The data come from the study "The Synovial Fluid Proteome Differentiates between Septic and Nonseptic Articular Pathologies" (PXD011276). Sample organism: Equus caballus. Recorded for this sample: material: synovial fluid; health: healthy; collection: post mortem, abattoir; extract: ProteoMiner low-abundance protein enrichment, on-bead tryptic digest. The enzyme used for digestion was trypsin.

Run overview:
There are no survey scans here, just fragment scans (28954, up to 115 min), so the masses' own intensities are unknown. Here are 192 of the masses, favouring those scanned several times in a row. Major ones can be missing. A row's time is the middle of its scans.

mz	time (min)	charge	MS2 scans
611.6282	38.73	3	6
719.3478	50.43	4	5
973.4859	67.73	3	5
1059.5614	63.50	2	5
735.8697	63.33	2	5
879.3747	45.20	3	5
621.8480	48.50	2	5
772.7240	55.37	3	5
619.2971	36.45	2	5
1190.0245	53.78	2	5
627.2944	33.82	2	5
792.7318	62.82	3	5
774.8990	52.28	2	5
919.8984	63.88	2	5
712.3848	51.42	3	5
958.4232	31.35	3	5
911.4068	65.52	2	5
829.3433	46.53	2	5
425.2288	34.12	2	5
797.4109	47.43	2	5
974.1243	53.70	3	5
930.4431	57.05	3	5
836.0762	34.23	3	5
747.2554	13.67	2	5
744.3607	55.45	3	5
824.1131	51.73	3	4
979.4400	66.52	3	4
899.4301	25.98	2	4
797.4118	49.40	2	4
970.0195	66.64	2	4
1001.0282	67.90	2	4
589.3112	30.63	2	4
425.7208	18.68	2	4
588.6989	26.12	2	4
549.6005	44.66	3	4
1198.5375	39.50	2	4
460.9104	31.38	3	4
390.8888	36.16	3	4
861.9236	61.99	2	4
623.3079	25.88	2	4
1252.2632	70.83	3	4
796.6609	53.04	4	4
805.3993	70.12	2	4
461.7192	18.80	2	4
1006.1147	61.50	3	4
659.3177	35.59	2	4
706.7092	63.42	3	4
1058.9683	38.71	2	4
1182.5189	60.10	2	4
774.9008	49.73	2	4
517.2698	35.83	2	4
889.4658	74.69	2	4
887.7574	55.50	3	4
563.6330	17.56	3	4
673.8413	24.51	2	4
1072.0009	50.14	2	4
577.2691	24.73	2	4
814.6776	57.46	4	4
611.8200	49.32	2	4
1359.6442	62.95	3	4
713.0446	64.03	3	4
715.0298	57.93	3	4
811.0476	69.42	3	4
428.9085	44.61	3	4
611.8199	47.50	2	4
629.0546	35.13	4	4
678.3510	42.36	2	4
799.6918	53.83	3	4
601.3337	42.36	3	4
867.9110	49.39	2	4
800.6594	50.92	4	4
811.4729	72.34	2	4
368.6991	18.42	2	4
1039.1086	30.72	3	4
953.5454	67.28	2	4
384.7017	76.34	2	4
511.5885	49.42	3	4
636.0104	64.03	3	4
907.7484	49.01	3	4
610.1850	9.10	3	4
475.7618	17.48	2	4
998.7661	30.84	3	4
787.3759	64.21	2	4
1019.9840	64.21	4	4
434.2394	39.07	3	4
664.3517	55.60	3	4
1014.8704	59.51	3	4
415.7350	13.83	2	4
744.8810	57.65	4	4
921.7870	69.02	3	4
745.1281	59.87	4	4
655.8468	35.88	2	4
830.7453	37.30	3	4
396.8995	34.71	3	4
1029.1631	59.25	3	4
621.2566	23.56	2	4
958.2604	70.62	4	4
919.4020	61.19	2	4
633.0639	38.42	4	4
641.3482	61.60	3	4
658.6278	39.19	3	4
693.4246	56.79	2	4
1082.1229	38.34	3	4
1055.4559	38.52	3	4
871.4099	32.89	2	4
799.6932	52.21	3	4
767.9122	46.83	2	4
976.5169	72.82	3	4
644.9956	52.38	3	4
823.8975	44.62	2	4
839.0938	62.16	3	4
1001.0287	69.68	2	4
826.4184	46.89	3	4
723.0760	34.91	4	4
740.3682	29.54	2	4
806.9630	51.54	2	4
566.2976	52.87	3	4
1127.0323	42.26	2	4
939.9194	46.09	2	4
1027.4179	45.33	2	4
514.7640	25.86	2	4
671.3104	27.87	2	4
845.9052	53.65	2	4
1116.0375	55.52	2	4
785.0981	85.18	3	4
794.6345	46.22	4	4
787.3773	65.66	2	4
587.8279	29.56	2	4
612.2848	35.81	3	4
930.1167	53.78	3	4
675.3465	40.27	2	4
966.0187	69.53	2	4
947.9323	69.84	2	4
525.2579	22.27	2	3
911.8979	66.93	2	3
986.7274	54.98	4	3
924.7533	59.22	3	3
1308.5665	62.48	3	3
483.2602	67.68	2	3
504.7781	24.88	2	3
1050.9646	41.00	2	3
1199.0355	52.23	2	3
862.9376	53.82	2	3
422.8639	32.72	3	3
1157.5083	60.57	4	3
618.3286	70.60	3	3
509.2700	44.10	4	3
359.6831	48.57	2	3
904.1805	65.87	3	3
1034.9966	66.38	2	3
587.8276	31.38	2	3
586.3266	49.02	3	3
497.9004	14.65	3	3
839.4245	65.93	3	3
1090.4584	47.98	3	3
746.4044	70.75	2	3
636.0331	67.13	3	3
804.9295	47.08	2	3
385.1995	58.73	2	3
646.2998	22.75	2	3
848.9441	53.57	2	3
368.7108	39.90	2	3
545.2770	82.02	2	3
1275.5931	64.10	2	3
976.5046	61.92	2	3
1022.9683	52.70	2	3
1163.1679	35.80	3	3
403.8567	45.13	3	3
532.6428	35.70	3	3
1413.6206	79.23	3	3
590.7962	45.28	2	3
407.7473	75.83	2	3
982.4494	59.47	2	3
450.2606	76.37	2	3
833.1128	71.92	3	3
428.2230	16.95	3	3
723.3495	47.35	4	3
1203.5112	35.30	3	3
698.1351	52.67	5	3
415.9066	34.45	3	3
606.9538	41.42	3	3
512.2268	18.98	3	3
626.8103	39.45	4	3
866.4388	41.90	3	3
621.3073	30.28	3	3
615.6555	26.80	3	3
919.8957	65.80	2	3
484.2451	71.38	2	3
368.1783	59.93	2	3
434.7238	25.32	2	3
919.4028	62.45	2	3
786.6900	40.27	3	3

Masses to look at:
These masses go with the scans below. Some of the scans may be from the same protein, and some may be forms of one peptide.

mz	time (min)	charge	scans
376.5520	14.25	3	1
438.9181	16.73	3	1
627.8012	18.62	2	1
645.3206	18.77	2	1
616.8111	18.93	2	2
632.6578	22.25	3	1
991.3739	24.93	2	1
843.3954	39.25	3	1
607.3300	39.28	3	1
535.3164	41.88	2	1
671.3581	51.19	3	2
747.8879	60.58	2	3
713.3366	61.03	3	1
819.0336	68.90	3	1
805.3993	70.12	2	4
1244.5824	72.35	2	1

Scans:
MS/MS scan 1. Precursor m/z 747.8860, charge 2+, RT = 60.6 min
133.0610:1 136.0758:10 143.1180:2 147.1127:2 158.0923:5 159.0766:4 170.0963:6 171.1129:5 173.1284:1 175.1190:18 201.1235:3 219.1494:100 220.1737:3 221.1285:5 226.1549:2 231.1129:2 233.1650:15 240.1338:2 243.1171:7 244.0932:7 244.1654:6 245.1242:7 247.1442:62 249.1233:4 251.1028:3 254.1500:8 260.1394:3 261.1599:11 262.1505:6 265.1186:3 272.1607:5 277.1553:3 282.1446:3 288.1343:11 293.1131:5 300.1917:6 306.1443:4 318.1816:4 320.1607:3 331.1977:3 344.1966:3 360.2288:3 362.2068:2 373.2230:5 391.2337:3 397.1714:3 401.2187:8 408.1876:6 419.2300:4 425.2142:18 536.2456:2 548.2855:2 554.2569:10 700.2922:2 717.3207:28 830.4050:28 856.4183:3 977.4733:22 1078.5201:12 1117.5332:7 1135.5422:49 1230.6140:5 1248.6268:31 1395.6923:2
Possible peptides:
1) VFLGTFLYEYSR, 99%
From: Albumin (ALB, P35747)
Interpreted peaks: 136.0758 is imm Y; 143.1180 is int LG-CO; 158.0923 is y1-NH3; 159.0766 is int GT; 171.1129 is int LG; 175.1190 is y1; 219.1494 is a2; 221.1285 is int TF-CO; 231.1129 is int TF-H2O; 233.1650 is int FL-CO; 245.1242 is y2-NH3; 247.1442 is b2; 249.1233 is int TF; 251.1028 is int YS; 254.1500 is int LGT-H2O; 261.1599 is int FL; 262.1505 is y2; 265.1186 is int YE-CO; 272.1607 is int LGT; 277.1553 is int LY; 288.1343 is int GTF-H2O; 293.1131 is int YE; 306.1443 is int GTF; 318.1816 is int FLG; 344.1966 is int TFL-H2O; 360.2288 is b3; 362.2068 is int TFL; 408.1876 is y3-NH3; 419.2300 is int FLGT; 425.2142 is y3; 536.2456 is y4-H2O; 554.2569 is y4; 700.2922 is y5-NH3; 717.3207 is y5; 830.4050 is y6; 977.4733 is y7; 1078.5201 is y8; 1117.5332 is y9-H2O; 1135.5422 is y9; 1230.6140 is y10-H2O; 1248.6268 is y10; 1395.6923 is y11

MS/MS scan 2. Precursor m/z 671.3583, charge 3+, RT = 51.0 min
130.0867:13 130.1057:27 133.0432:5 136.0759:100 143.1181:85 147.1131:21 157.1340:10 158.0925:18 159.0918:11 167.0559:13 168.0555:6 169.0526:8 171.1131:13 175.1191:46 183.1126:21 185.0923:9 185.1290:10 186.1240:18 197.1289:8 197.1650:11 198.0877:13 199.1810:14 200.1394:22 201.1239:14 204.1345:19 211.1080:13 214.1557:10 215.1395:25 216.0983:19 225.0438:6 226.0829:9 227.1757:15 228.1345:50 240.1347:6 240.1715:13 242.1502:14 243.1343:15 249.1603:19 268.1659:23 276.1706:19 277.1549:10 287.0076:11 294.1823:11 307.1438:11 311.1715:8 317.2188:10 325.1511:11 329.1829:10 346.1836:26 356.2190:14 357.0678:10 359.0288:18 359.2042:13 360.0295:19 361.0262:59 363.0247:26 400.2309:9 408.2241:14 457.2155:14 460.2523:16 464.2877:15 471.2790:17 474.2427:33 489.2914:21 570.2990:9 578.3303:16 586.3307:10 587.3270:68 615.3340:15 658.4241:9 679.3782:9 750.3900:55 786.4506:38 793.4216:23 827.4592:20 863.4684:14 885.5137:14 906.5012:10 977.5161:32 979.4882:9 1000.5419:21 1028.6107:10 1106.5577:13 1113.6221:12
Possible peptides: none found

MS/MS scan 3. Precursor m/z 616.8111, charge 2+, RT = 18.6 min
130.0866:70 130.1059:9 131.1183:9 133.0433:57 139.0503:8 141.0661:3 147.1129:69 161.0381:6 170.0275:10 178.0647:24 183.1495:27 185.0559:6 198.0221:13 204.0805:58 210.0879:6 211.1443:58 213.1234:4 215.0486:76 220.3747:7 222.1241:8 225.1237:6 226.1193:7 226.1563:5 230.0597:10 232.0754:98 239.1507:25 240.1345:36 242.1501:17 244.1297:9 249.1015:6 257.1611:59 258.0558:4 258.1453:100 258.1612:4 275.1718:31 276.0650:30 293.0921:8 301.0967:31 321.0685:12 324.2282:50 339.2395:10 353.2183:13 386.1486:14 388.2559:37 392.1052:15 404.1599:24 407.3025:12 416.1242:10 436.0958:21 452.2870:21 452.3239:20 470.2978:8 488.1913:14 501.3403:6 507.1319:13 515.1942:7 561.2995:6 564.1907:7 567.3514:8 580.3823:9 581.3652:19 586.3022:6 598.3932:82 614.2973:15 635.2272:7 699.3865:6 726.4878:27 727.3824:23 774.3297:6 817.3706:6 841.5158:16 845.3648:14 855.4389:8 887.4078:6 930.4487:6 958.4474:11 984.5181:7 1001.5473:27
Possible peptides:
1) AC[Carbamidomethyl]C[Carbamidomethyl]DKPLLQK, 99%
From: Albumin (ALB, P35747)
Interpreted peaks: 130.0866 is y1-NH3; 133.0433 is imm C(cam); 147.1129 is y1; 183.1495 is int PL-CO; 204.0805 is a2; 211.1443 is int PL; 226.1563 is int KP; 232.0754 is b2; 242.1501 is int LQ; 244.1297 is int DK; 257.1611 is y2-H2O; 258.1453 is y2-NH3; 275.1718 is y2; 276.0650 is int C[Carbamidomethyl]D; 321.0685 is int C[Carbamidomethyl]C[Carbamidomethyl]; 324.2282 is int PLL; 339.2395 is int KPL; 388.2559 is y3; 392.1052 is b3; 404.1599 is int C[Carbamidomethyl]DK; 436.0958 is int C[Carbamidomethyl]C[Carbamidomethyl]D; 452.2870 is int PLLQ; 452.3239 is int KPLL; 501.3403 is y4; 507.1319 is b4; 564.1907 is int C[Carbamidomethyl]C[Carbamidomethyl]DK; 581.3652 is y5-NH3; 598.3932 is y5; 635.2272 is b5; 726.4878 is y6; 817.3706 is a7; 841.5158 is y7; 845.3648 is b7; 930.4487 is a8; 958.4474 is b8; 984.5181 is y8-NH3; 1001.5473 is y8

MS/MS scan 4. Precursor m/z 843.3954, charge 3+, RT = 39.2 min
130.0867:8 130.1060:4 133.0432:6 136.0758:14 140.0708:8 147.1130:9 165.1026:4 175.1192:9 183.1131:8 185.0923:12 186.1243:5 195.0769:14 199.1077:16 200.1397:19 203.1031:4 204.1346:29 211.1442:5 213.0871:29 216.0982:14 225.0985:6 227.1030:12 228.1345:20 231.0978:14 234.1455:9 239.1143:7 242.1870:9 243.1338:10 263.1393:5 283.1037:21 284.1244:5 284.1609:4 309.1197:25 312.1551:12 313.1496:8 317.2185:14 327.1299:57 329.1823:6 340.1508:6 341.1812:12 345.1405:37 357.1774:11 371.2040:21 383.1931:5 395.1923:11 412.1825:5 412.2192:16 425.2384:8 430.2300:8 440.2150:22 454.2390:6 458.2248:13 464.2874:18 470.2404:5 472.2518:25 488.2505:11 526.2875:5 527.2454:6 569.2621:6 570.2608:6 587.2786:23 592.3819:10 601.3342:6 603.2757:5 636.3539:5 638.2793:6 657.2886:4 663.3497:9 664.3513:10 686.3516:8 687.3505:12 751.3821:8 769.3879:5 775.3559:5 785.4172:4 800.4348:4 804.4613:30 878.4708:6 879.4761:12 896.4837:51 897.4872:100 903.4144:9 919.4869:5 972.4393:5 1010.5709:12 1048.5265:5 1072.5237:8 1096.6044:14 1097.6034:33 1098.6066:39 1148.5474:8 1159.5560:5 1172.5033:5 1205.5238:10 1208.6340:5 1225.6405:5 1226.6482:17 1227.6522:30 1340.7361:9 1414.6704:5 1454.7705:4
Possible peptides:
1) LKPEPDAQC[Carbamidomethyl]AAFQEDPDKFLGK and an aluminium ion in place of three protons (+23.958 Da), position not fixed by the fragments, 40%
From: Albumin (ALB, P35747), if the peptide is right
Interpreted peaks: 130.0867 is y1-NH3; 133.0432 is imm C(cam); 147.1130 is y1; 186.1243 is y2-H2O; 204.1346 is y2; 242.1870 is b2; 317.2185 is y3; 464.2874 is y4; 592.3819 is y5; 775.3559 is b7; 804.4613 is y7; 903.4144 is b8; 919.4869 is y8; 1048.5265 is y9; 1159.5560 is y10-NH3; 1205.5238 is b11

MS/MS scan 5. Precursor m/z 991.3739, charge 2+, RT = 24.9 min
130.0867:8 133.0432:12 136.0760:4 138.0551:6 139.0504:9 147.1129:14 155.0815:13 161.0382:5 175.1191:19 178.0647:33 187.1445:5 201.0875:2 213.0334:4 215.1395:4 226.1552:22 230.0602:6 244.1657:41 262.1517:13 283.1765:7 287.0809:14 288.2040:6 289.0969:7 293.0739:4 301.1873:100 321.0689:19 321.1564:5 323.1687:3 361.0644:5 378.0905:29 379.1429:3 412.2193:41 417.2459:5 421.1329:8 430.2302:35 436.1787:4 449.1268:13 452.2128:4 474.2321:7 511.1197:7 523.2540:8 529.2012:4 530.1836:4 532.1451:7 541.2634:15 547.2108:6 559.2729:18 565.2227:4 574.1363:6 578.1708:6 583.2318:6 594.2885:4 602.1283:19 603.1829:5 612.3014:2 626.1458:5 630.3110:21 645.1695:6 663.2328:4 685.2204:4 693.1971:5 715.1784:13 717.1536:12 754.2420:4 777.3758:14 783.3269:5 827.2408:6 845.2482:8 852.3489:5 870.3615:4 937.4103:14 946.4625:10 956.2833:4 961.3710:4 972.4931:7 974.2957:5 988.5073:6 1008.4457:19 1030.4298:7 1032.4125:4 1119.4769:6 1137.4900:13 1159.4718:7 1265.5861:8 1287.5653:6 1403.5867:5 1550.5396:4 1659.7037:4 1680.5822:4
Possible peptides:
1) C[Carbamidomethyl]C[Carbamidomethyl]GAEDKEAC[Carbamidomethyl]FAEEGPK plus an aluminium ion in place of three protons (+23.958 Da), site not determined, 90%
From: a variant or close relative of Albumin (ALB, P35747)
Interpreted peaks: 130.0867 is y1-NH3; 133.0432 is a1; 147.1129 is y1; 155.0815 is int GP; 201.0875 is int EA; 226.1552 is y2-H2O; 244.1657 is y2; 283.1765 is y3-H2O; 289.0969 is int C[Carbamidomethyl]GA; 293.0739 is a2; 301.1873 is y3; 321.0689 is b2; 378.0905 is b3; 379.1429 is int AC[Carbamidomethyl]F; 412.2193 is y4-H2O; 421.1329 is a4; 430.2302 is y4; 449.1268 is b4; 541.2634 is y5-H2O; 559.2729 is y5; 574.1363 is a5; 602.1283 is b5; 603.1829 is b10^2+; 612.3014 is y6-H2O; 630.3110 is y6; 717.1536 is b6; 777.3758 is y7; 827.2408 is b7-H2O; 845.2482 is b7; 937.4103 is y8; 956.2833 is b8-H2O; 974.2957 is b8; 1008.4457 is y9; 1119.4769 is y10-H2O; 1137.4900 is y10; 1265.5861 is y11

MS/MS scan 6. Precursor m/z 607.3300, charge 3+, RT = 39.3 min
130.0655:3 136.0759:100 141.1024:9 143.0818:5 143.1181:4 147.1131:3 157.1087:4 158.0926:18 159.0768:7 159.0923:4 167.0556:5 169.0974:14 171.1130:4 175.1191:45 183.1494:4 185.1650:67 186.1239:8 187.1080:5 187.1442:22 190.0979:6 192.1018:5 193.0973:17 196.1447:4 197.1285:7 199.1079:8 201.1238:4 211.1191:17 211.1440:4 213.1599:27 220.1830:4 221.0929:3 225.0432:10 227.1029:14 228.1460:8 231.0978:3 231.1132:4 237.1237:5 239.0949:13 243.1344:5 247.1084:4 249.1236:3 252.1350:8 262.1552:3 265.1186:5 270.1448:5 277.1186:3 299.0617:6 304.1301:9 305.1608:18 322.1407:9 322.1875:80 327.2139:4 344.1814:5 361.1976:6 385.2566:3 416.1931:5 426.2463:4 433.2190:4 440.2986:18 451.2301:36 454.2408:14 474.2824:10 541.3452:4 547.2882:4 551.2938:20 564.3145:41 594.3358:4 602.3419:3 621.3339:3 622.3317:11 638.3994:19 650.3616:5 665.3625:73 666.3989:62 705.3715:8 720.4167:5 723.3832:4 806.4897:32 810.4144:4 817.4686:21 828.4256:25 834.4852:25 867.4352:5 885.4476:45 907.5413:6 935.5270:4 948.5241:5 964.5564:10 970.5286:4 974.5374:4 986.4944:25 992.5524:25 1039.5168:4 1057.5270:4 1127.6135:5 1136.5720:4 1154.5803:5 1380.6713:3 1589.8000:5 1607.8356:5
Possible peptides:
1) LVARPEPATGYTLEFR, 99%
From: Fascin (FSCN1, A0A3Q2LLZ6)
Interpreted peaks: 136.0759 is imm Y; 141.1024 is int PA-CO; 143.1181 is int VA-CO; 157.1087 is y1-H2O; 158.0926 is y1-NH3; 159.0768 is int TG; 169.0974 is int PA; 171.1130 is int VA; 175.1191 is y1; 185.1650 is a2; 193.0973 is int GY-CO; 199.1079 is int PE-CO; 213.1599 is b2; 221.0929 is int GY; 227.1029 is int PE; 228.1460 is int AR; 237.1237 is int YT-CO; 243.1344 is int LE; 247.1084 is int YT-H2O; 249.1236 is int EF-CO; 252.1350 is int PAT-H2O; 265.1186 is int YT; 270.1448 is int PAT; 277.1186 is int EF; 304.1301 is int TGY-H2O; 305.1608 is y2-NH3; 322.1407 is int TGY; 322.1875 is y2; 327.2139 is int VAR; 344.1814 is int TLE; 433.2190 is y3-H2O; 440.2986 is b4; 451.2301 is y3; 454.2408 is int ARPE; 547.2882 is y4-NH3; 564.3145 is y4; 638.3994 is a6; 665.3625 is y5; 666.3989 is b6; 806.4897 is a8; 810.4144 is y6-H2O; 828.4256 is y6; 834.4852 is b8; 867.4352 is y7-H2O; 885.4476 is y7; 907.5413 is a9; 935.5270 is b9; 964.5564 is a10; 974.5374 is b10-H2O; 986.4944 is y8; 992.5524 is b10; 1039.5168 is y9-H2O; 1057.5270 is y9; 1136.5720 is y10-H2O; 1154.5803 is y10; 1380.6713 is y12; 1589.8000 is y14-H2O

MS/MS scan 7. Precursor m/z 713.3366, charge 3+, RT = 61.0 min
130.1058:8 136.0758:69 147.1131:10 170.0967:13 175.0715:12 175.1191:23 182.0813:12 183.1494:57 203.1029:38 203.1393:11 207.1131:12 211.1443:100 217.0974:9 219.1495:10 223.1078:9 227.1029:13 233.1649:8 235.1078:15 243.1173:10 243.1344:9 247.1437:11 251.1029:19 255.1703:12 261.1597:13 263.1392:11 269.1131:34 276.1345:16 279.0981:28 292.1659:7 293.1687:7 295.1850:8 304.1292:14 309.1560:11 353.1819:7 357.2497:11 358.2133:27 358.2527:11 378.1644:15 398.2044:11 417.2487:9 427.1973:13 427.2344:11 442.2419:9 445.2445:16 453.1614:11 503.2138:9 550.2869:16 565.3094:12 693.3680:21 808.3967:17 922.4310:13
Possible peptides:
1) SSYDVFQLEFNDGAYNIR, 90%
From: Fascin (FSCN1, A0A3Q2LLZ6)
Interpreted peaks: 136.0758 is imm Y; 175.0715 is b2; 175.1191 is y1; 378.1644 is int YDV; 453.1614 is b4; 565.3094 is y4; 693.3680 is y6; 808.3967 is y7; 922.4310 is y8

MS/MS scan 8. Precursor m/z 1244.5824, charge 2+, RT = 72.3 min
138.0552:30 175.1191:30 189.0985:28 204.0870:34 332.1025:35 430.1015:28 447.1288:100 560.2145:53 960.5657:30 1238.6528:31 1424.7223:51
Possible peptides:
1) [Carbamidomethyl]-NC[Carbamidomethyl]DLFEEVGEYDFQNALIVR, 40%
From: Albumin (ALB, P35747), if the peptide is right
Interpreted peaks: 175.1191 is y1; 332.1025 is b2; 430.1015 is b3-NH3; 447.1288 is b3; 560.2145 is b4; 960.5657 is y8; 1238.6528 is y10; 1424.7223 is y12

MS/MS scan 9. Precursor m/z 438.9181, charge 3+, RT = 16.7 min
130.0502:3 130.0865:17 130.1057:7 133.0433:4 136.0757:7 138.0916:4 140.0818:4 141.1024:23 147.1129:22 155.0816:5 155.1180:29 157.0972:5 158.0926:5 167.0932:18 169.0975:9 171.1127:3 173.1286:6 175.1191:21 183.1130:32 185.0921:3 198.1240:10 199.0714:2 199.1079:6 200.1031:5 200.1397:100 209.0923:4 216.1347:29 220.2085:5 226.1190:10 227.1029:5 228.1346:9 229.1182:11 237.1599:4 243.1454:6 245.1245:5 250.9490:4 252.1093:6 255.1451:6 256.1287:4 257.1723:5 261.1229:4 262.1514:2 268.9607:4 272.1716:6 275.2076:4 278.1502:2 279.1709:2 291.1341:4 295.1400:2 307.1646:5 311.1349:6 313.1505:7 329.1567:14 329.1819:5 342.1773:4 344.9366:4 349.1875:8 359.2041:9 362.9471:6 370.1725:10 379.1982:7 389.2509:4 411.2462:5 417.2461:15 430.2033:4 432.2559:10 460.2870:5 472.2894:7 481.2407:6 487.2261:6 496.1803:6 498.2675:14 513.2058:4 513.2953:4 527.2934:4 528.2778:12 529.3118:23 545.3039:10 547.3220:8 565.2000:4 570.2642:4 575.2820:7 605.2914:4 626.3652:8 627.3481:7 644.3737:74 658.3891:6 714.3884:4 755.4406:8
Possible peptides:
1) NILDSKPSANKK, 99%
From: Coronin (CORO1C, A0A3Q2IEP2)
Interpreted peaks: 130.0865 is y1-NH3; 147.1129 is y1; 200.1397 is a2; 228.1346 is b2; 256.1287 is int PSA; 275.2076 is y2; 370.1725 is int PSAN; 389.2509 is y3; 460.2870 is y4; 498.2675 is int PSANK; 529.3118 is y5-H2O; 547.3220 is y5; 626.3652 is y6-H2O; 627.3481 is y6-NH3; 644.3737 is y6; 755.4406 is y7-NH3

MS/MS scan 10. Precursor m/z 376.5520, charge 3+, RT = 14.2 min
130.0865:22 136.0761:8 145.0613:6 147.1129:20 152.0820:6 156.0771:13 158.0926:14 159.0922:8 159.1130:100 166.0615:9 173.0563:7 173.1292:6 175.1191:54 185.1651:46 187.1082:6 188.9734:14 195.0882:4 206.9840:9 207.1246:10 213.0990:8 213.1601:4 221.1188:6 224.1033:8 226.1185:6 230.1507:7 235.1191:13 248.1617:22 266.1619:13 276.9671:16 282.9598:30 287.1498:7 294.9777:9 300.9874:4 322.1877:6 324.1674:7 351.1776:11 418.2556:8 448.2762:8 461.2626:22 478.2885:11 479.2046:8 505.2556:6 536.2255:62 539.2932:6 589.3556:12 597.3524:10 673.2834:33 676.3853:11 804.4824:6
Possible peptides:
1) SVHKVESITK, 99%
From: Proteasome subunit alpha type (PSMA2, F6TCI4)
Interpreted peaks: 130.0865 is y1-NH3; 147.1129 is y1; 159.1130 is a2; 187.1082 is b2; 230.1507 is y2-H2O; 248.1617 is y2; 324.1674 is b3; 448.2762 is y4; 676.3853 is y6; 804.4824 is y7

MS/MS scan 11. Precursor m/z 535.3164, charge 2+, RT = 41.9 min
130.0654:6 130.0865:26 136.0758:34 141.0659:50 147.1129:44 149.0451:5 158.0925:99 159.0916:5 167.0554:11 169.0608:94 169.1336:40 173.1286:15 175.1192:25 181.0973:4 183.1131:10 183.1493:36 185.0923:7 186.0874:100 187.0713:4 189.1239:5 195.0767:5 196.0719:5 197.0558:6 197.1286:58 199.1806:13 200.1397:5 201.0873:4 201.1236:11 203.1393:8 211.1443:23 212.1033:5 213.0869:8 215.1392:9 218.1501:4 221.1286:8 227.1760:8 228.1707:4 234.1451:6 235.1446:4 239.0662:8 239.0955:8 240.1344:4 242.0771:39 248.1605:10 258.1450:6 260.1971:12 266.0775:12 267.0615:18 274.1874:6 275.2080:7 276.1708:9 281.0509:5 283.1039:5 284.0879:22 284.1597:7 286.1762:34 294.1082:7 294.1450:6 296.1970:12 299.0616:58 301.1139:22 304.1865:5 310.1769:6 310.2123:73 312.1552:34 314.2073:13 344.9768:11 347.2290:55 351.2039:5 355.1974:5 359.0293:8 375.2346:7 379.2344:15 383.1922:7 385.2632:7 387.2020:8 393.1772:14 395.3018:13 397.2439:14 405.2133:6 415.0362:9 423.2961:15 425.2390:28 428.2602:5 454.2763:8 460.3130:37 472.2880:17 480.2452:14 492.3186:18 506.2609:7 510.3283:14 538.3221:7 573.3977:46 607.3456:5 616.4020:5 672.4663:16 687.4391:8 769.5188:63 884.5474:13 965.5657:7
Possible peptides:
1) NADPVLISLK, 99%
From: Coronin (CORO1C, A0A3Q2IEP2)
Interpreted peaks: 130.0865 is y1-NH3; 147.1129 is y1; 158.0925 is a2; 169.0608 is b2-NH3; 186.0874 is b2; 260.1971 is y2; 283.1039 is b3-H2O; 284.0879 is b3-NH3; 296.1970 is int LIS-H2O; 301.1139 is b3; 310.2123 is int PVL; 312.1552 is int DPV; 314.2073 is int LIS; 347.2290 is y3; 383.1922 is int ADPV; 385.2632 is y7^2+; 423.2961 is int PVLI; 425.2390 is int DPVL; 460.3130 is y4; 510.3283 is int PVLIS; 573.3977 is y5; 672.4663 is y6; 769.5188 is y7; 884.5474 is y8

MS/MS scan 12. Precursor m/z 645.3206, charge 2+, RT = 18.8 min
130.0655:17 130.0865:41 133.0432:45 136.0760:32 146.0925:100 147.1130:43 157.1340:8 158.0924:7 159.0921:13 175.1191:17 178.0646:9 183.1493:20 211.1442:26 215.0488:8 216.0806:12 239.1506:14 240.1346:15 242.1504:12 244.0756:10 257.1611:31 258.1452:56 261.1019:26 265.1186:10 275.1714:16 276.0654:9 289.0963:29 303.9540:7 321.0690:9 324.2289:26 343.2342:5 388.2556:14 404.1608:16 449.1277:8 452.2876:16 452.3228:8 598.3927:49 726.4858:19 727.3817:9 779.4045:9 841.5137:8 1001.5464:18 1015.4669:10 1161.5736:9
Relative to scan 3, the neutral mass is about 57.02 Da heavier. Recurring here: that scan's y1, y2, y3, y5, y6, y7 and y8. Moved by the same mass: that scan's b2 to 289.0963, b3 to 449.1277, b8 to 1015.4669.
Possible peptides:
1) [Carbamidomethyl]-AC[Carbamidomethyl]C[Carbamidomethyl]DKPLLQK, 90%
From: Albumin (ALB, P35747)
Interpreted peaks: 130.0865 is y1-NH3; 133.0432 is imm C(cam); 147.1130 is y1; 257.1611 is y2-H2O; 258.1452 is y2-NH3; 261.1019 is a2; 275.1714 is y2; 289.0963 is b2; 324.2289 is int PLL; 388.2556 is y3; 404.1608 is int C[Carbamidomethyl]DK; 449.1277 is b3; 452.2876 is int PLLQ; 452.3228 is int KPLL; 598.3927 is y5; 726.4858 is y6; 841.5137 is y7; 1001.5464 is y8; 1015.4669 is b8; 1161.5736 is y9

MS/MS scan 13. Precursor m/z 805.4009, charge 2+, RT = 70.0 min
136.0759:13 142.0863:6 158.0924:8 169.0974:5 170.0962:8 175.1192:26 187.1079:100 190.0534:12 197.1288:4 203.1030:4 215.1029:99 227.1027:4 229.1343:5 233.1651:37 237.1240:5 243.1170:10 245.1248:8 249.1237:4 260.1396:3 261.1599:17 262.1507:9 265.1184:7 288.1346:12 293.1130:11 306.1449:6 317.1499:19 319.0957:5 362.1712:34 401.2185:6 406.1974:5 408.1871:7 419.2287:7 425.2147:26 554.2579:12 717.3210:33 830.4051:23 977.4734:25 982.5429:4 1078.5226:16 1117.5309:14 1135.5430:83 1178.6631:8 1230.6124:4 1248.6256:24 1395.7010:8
Against scan 1, this peptide measures about 115.03 Da heavier. Shared peaks include that scan's y4, y5, y6, y7, y8, y9, y10 and y11. Moved by the same mass: that scan's b2 to 362.1712 (b3 here).
Possible peptides:
1) DVFLGTFLYEYSR, 99%
From: Albumin (ALB, P35747)
Interpreted peaks: 136.0759 is imm Y; 158.0924 is y1-NH3; 175.1192 is y1; 187.1079 is a2; 215.1029 is b2; 233.1651 is int FL-CO; 245.1248 is y2-NH3; 249.1237 is int TF; 261.1599 is int FL; 262.1507 is y2; 265.1184 is int YE-CO; 288.1346 is int GTF-H2O; 293.1130 is int YE; 306.1449 is int GTF; 362.1712 is b3; 406.1974 is int LYE; 408.1871 is y3-NH3; 419.2287 is int FLGT; 425.2147 is y3; 554.2579 is y4; 717.3210 is y5; 830.4051 is y6; 977.4734 is y7; 1078.5226 is y8; 1117.5309 is y9-H2O; 1135.5430 is y9; 1230.6124 is y10-H2O; 1248.6256 is y10; 1395.7010 is y11

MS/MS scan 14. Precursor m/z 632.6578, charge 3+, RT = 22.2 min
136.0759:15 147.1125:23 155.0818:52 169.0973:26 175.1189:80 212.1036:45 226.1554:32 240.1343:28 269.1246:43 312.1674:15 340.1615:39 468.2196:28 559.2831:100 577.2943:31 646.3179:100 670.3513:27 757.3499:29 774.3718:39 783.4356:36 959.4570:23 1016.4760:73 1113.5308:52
Possible peptides:
1) KNPAASTLPGGGAQSPSAER, 90%
From: Golgi associated, gamma adaptin ear containing, ARF binding protein 2 (GGA2, A0A9L0R3Y1)
Interpreted peaks: 155.0818 is int PG; 169.0973 is int PA; 175.1189 is y1; 212.1036 is int NP; 240.1343 is int PAA; 269.1246 is int PGGG; 340.1615 is int PGGGA; 468.2196 is int PGGGAQ; 559.2831 is y5; 646.3179 is y6; 670.3513 is b7; 757.3499 is y7-NH3; 774.3718 is y7; 783.4356 is b8; 959.4570 is y10; 1016.4760 is y11; 1113.5308 is y12

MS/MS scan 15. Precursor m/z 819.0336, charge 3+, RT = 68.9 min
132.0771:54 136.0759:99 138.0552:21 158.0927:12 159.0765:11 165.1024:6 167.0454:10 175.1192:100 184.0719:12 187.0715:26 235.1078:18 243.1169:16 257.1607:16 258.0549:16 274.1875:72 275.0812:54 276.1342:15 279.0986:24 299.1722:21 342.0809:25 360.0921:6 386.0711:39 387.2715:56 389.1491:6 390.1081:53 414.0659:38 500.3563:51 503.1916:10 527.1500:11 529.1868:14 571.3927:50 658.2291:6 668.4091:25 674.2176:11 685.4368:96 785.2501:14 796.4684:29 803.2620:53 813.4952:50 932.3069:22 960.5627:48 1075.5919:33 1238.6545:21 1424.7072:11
Possible peptides:
1) NC[Carbamidomethyl]DLFEEVGEYDFQNALIVR with an aluminium ion in place of three protons (+23.958 Da) (unlocalised), 90%
From: Albumin (ALB, P35747)
Interpreted peaks: 136.0759 is imm Y; 158.0927 is y1-NH3; 159.0765 is int GE-CO; 175.1192 is y1; 187.0715 is int GE; 257.1607 is y2-NH3; 258.0549 is b2-NH3; 274.1875 is y2; 275.0812 is b2; 276.1342 is int FQ; 279.0986 is int YD; 299.1722 is int NAL; 386.0711 is a3; 387.2715 is y3; 414.0659 is b3; 500.3563 is y4; 527.1500 is b4; 529.1868 is int D[Cation:Al]LFE; 571.3927 is y5; 668.4091 is y6-NH3; 674.2176 is b5; 685.4368 is y6; 785.2501 is b6-H2O; 796.4684 is y7-NH3; 803.2620 is b6; 813.4952 is y7; 932.3069 is b7; 960.5627 is y8; 1075.5919 is y9; 1238.6545 is y10; 1424.7072 is y12

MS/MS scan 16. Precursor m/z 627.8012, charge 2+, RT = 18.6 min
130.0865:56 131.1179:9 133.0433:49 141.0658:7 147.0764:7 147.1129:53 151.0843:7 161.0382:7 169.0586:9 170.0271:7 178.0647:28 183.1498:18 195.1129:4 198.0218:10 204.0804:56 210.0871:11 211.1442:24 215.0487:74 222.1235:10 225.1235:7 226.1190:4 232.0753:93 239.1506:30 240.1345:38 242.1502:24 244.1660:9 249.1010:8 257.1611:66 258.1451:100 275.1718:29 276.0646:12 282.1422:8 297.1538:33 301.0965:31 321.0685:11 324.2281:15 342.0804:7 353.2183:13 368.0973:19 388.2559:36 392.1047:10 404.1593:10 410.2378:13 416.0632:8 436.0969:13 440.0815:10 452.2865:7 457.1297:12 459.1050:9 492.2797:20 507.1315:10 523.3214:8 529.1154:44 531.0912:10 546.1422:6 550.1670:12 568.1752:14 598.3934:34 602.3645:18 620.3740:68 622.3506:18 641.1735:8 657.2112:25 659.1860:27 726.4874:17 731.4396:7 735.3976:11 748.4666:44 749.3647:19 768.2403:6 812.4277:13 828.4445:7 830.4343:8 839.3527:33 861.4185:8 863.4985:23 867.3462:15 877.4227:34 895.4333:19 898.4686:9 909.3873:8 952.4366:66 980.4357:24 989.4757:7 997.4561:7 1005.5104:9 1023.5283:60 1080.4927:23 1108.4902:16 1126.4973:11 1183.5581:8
Compared with scan 3, the neutral mass is about 21.98 Da heavier. Recurring here: scan 3's b2, b3, y1, y2, y3, y5 and y6. Moved by the same mass: scan 3's b4 to 529.1154, b5 to 657.2112, b7 to 867.3462, b8 to 980.4357, y7 to 863.4985.
Possible peptides:
1) AC[Carbamidomethyl]C[Carbamidomethyl]DKPLLQK with a sodium ion in place of a proton (+21.982 Da); the site is not settled, 90%
From: Albumin (ALB, P35747)
Interpreted peaks: 130.0865 is y1-NH3; 133.0433 is imm C(cam); 147.1129 is y1; 204.0804 is a2; 232.0753 is b2; 257.1611 is y2-H2O; 258.1451 is y2-NH3; 275.1718 is y2; 324.2281 is int PLL; 388.2559 is y3; 392.1047 is b3; 452.2865 is int PLLQ; 529.1154 is b4; 598.3934 is y5; 657.2112 is b5; 726.4874 is y6; 839.3527 is a7; 863.4985 is y7; 867.3462 is b7; 952.4366 is a8; 980.4357 is b8; 1005.5104 is y8-H2O; 1023.5283 is y8; 1080.4927 is a9; 1108.4902 is b9; 1183.5581 is y9

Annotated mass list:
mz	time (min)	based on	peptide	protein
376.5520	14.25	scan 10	SVHKVESITK	PSMA2
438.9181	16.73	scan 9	NILDSKPSANKK	CORO1C
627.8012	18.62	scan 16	AC[Carbamidomethyl]C[Carbamidomethyl]DKPLLQK with a sodium ion in place of a proton (+21.982 Da) (unlocalised)	ALB
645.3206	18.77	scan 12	[Carbamidomethyl]-AC[Carbamidomethyl]C[Carbamidomethyl]DKPLLQK	ALB
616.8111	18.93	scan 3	AC[Carbamidomethyl]C[Carbamidomethyl]DKPLLQK	ALB
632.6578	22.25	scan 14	KNPAASTLPGGGAQSPSAER	GGA2
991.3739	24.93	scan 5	C[Carbamidomethyl]C[Carbamidomethyl]GAEDKEAC[Carbamidomethyl]FAEEGPK with an aluminium ion in place of three protons (+23.958 Da); the site is not settled	a variant or close relative of ALB
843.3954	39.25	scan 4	LKPEPDAQC[Carbamidomethyl]AAFQEDPDKFLGK with an aluminium ion in place of three protons (+23.958 Da) (unlocalised) (only a guess)	ALB, if the peptide is right
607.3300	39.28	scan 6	LVARPEPATGYTLEFR	FSCN1
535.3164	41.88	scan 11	NADPVLISLK	CORO1C
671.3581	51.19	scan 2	not assigned	-
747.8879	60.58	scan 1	VFLGTFLYEYSR	ALB
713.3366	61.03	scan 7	SSYDVFQLEFNDGAYNIR	FSCN1
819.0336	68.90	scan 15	NC[Carbamidomethyl]DLFEEVGEYDFQNALIVR with an aluminium ion in place of three protons (+23.958 Da) (unlocalised)	ALB
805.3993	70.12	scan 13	DVFLGTFLYEYSR	ALB
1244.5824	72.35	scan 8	[Carbamidomethyl]-NC[Carbamidomethyl]DLFEEVGEYDFQNALIVR (only a guess)	ALB, if the peptide is right

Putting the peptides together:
- Scans 1, 3, 5, 12, 13, 15 and 16: 5 peptides of Albumin (ALB, P35747) or of its close relatives. Scans 4 and 8 may belong here too.
- Scans 6 and 7: 2 peptides of Fascin (FSCN1, A0A3Q2LLZ6). These scans cover residues 202-217 and 409-426 of its 504 residues.
- Scans 9 and 11: 2 peptides of Coronin (CORO1C, A0A3Q2IEP2). These scans cover residues 382-391 and 408-419 of its 480 residues.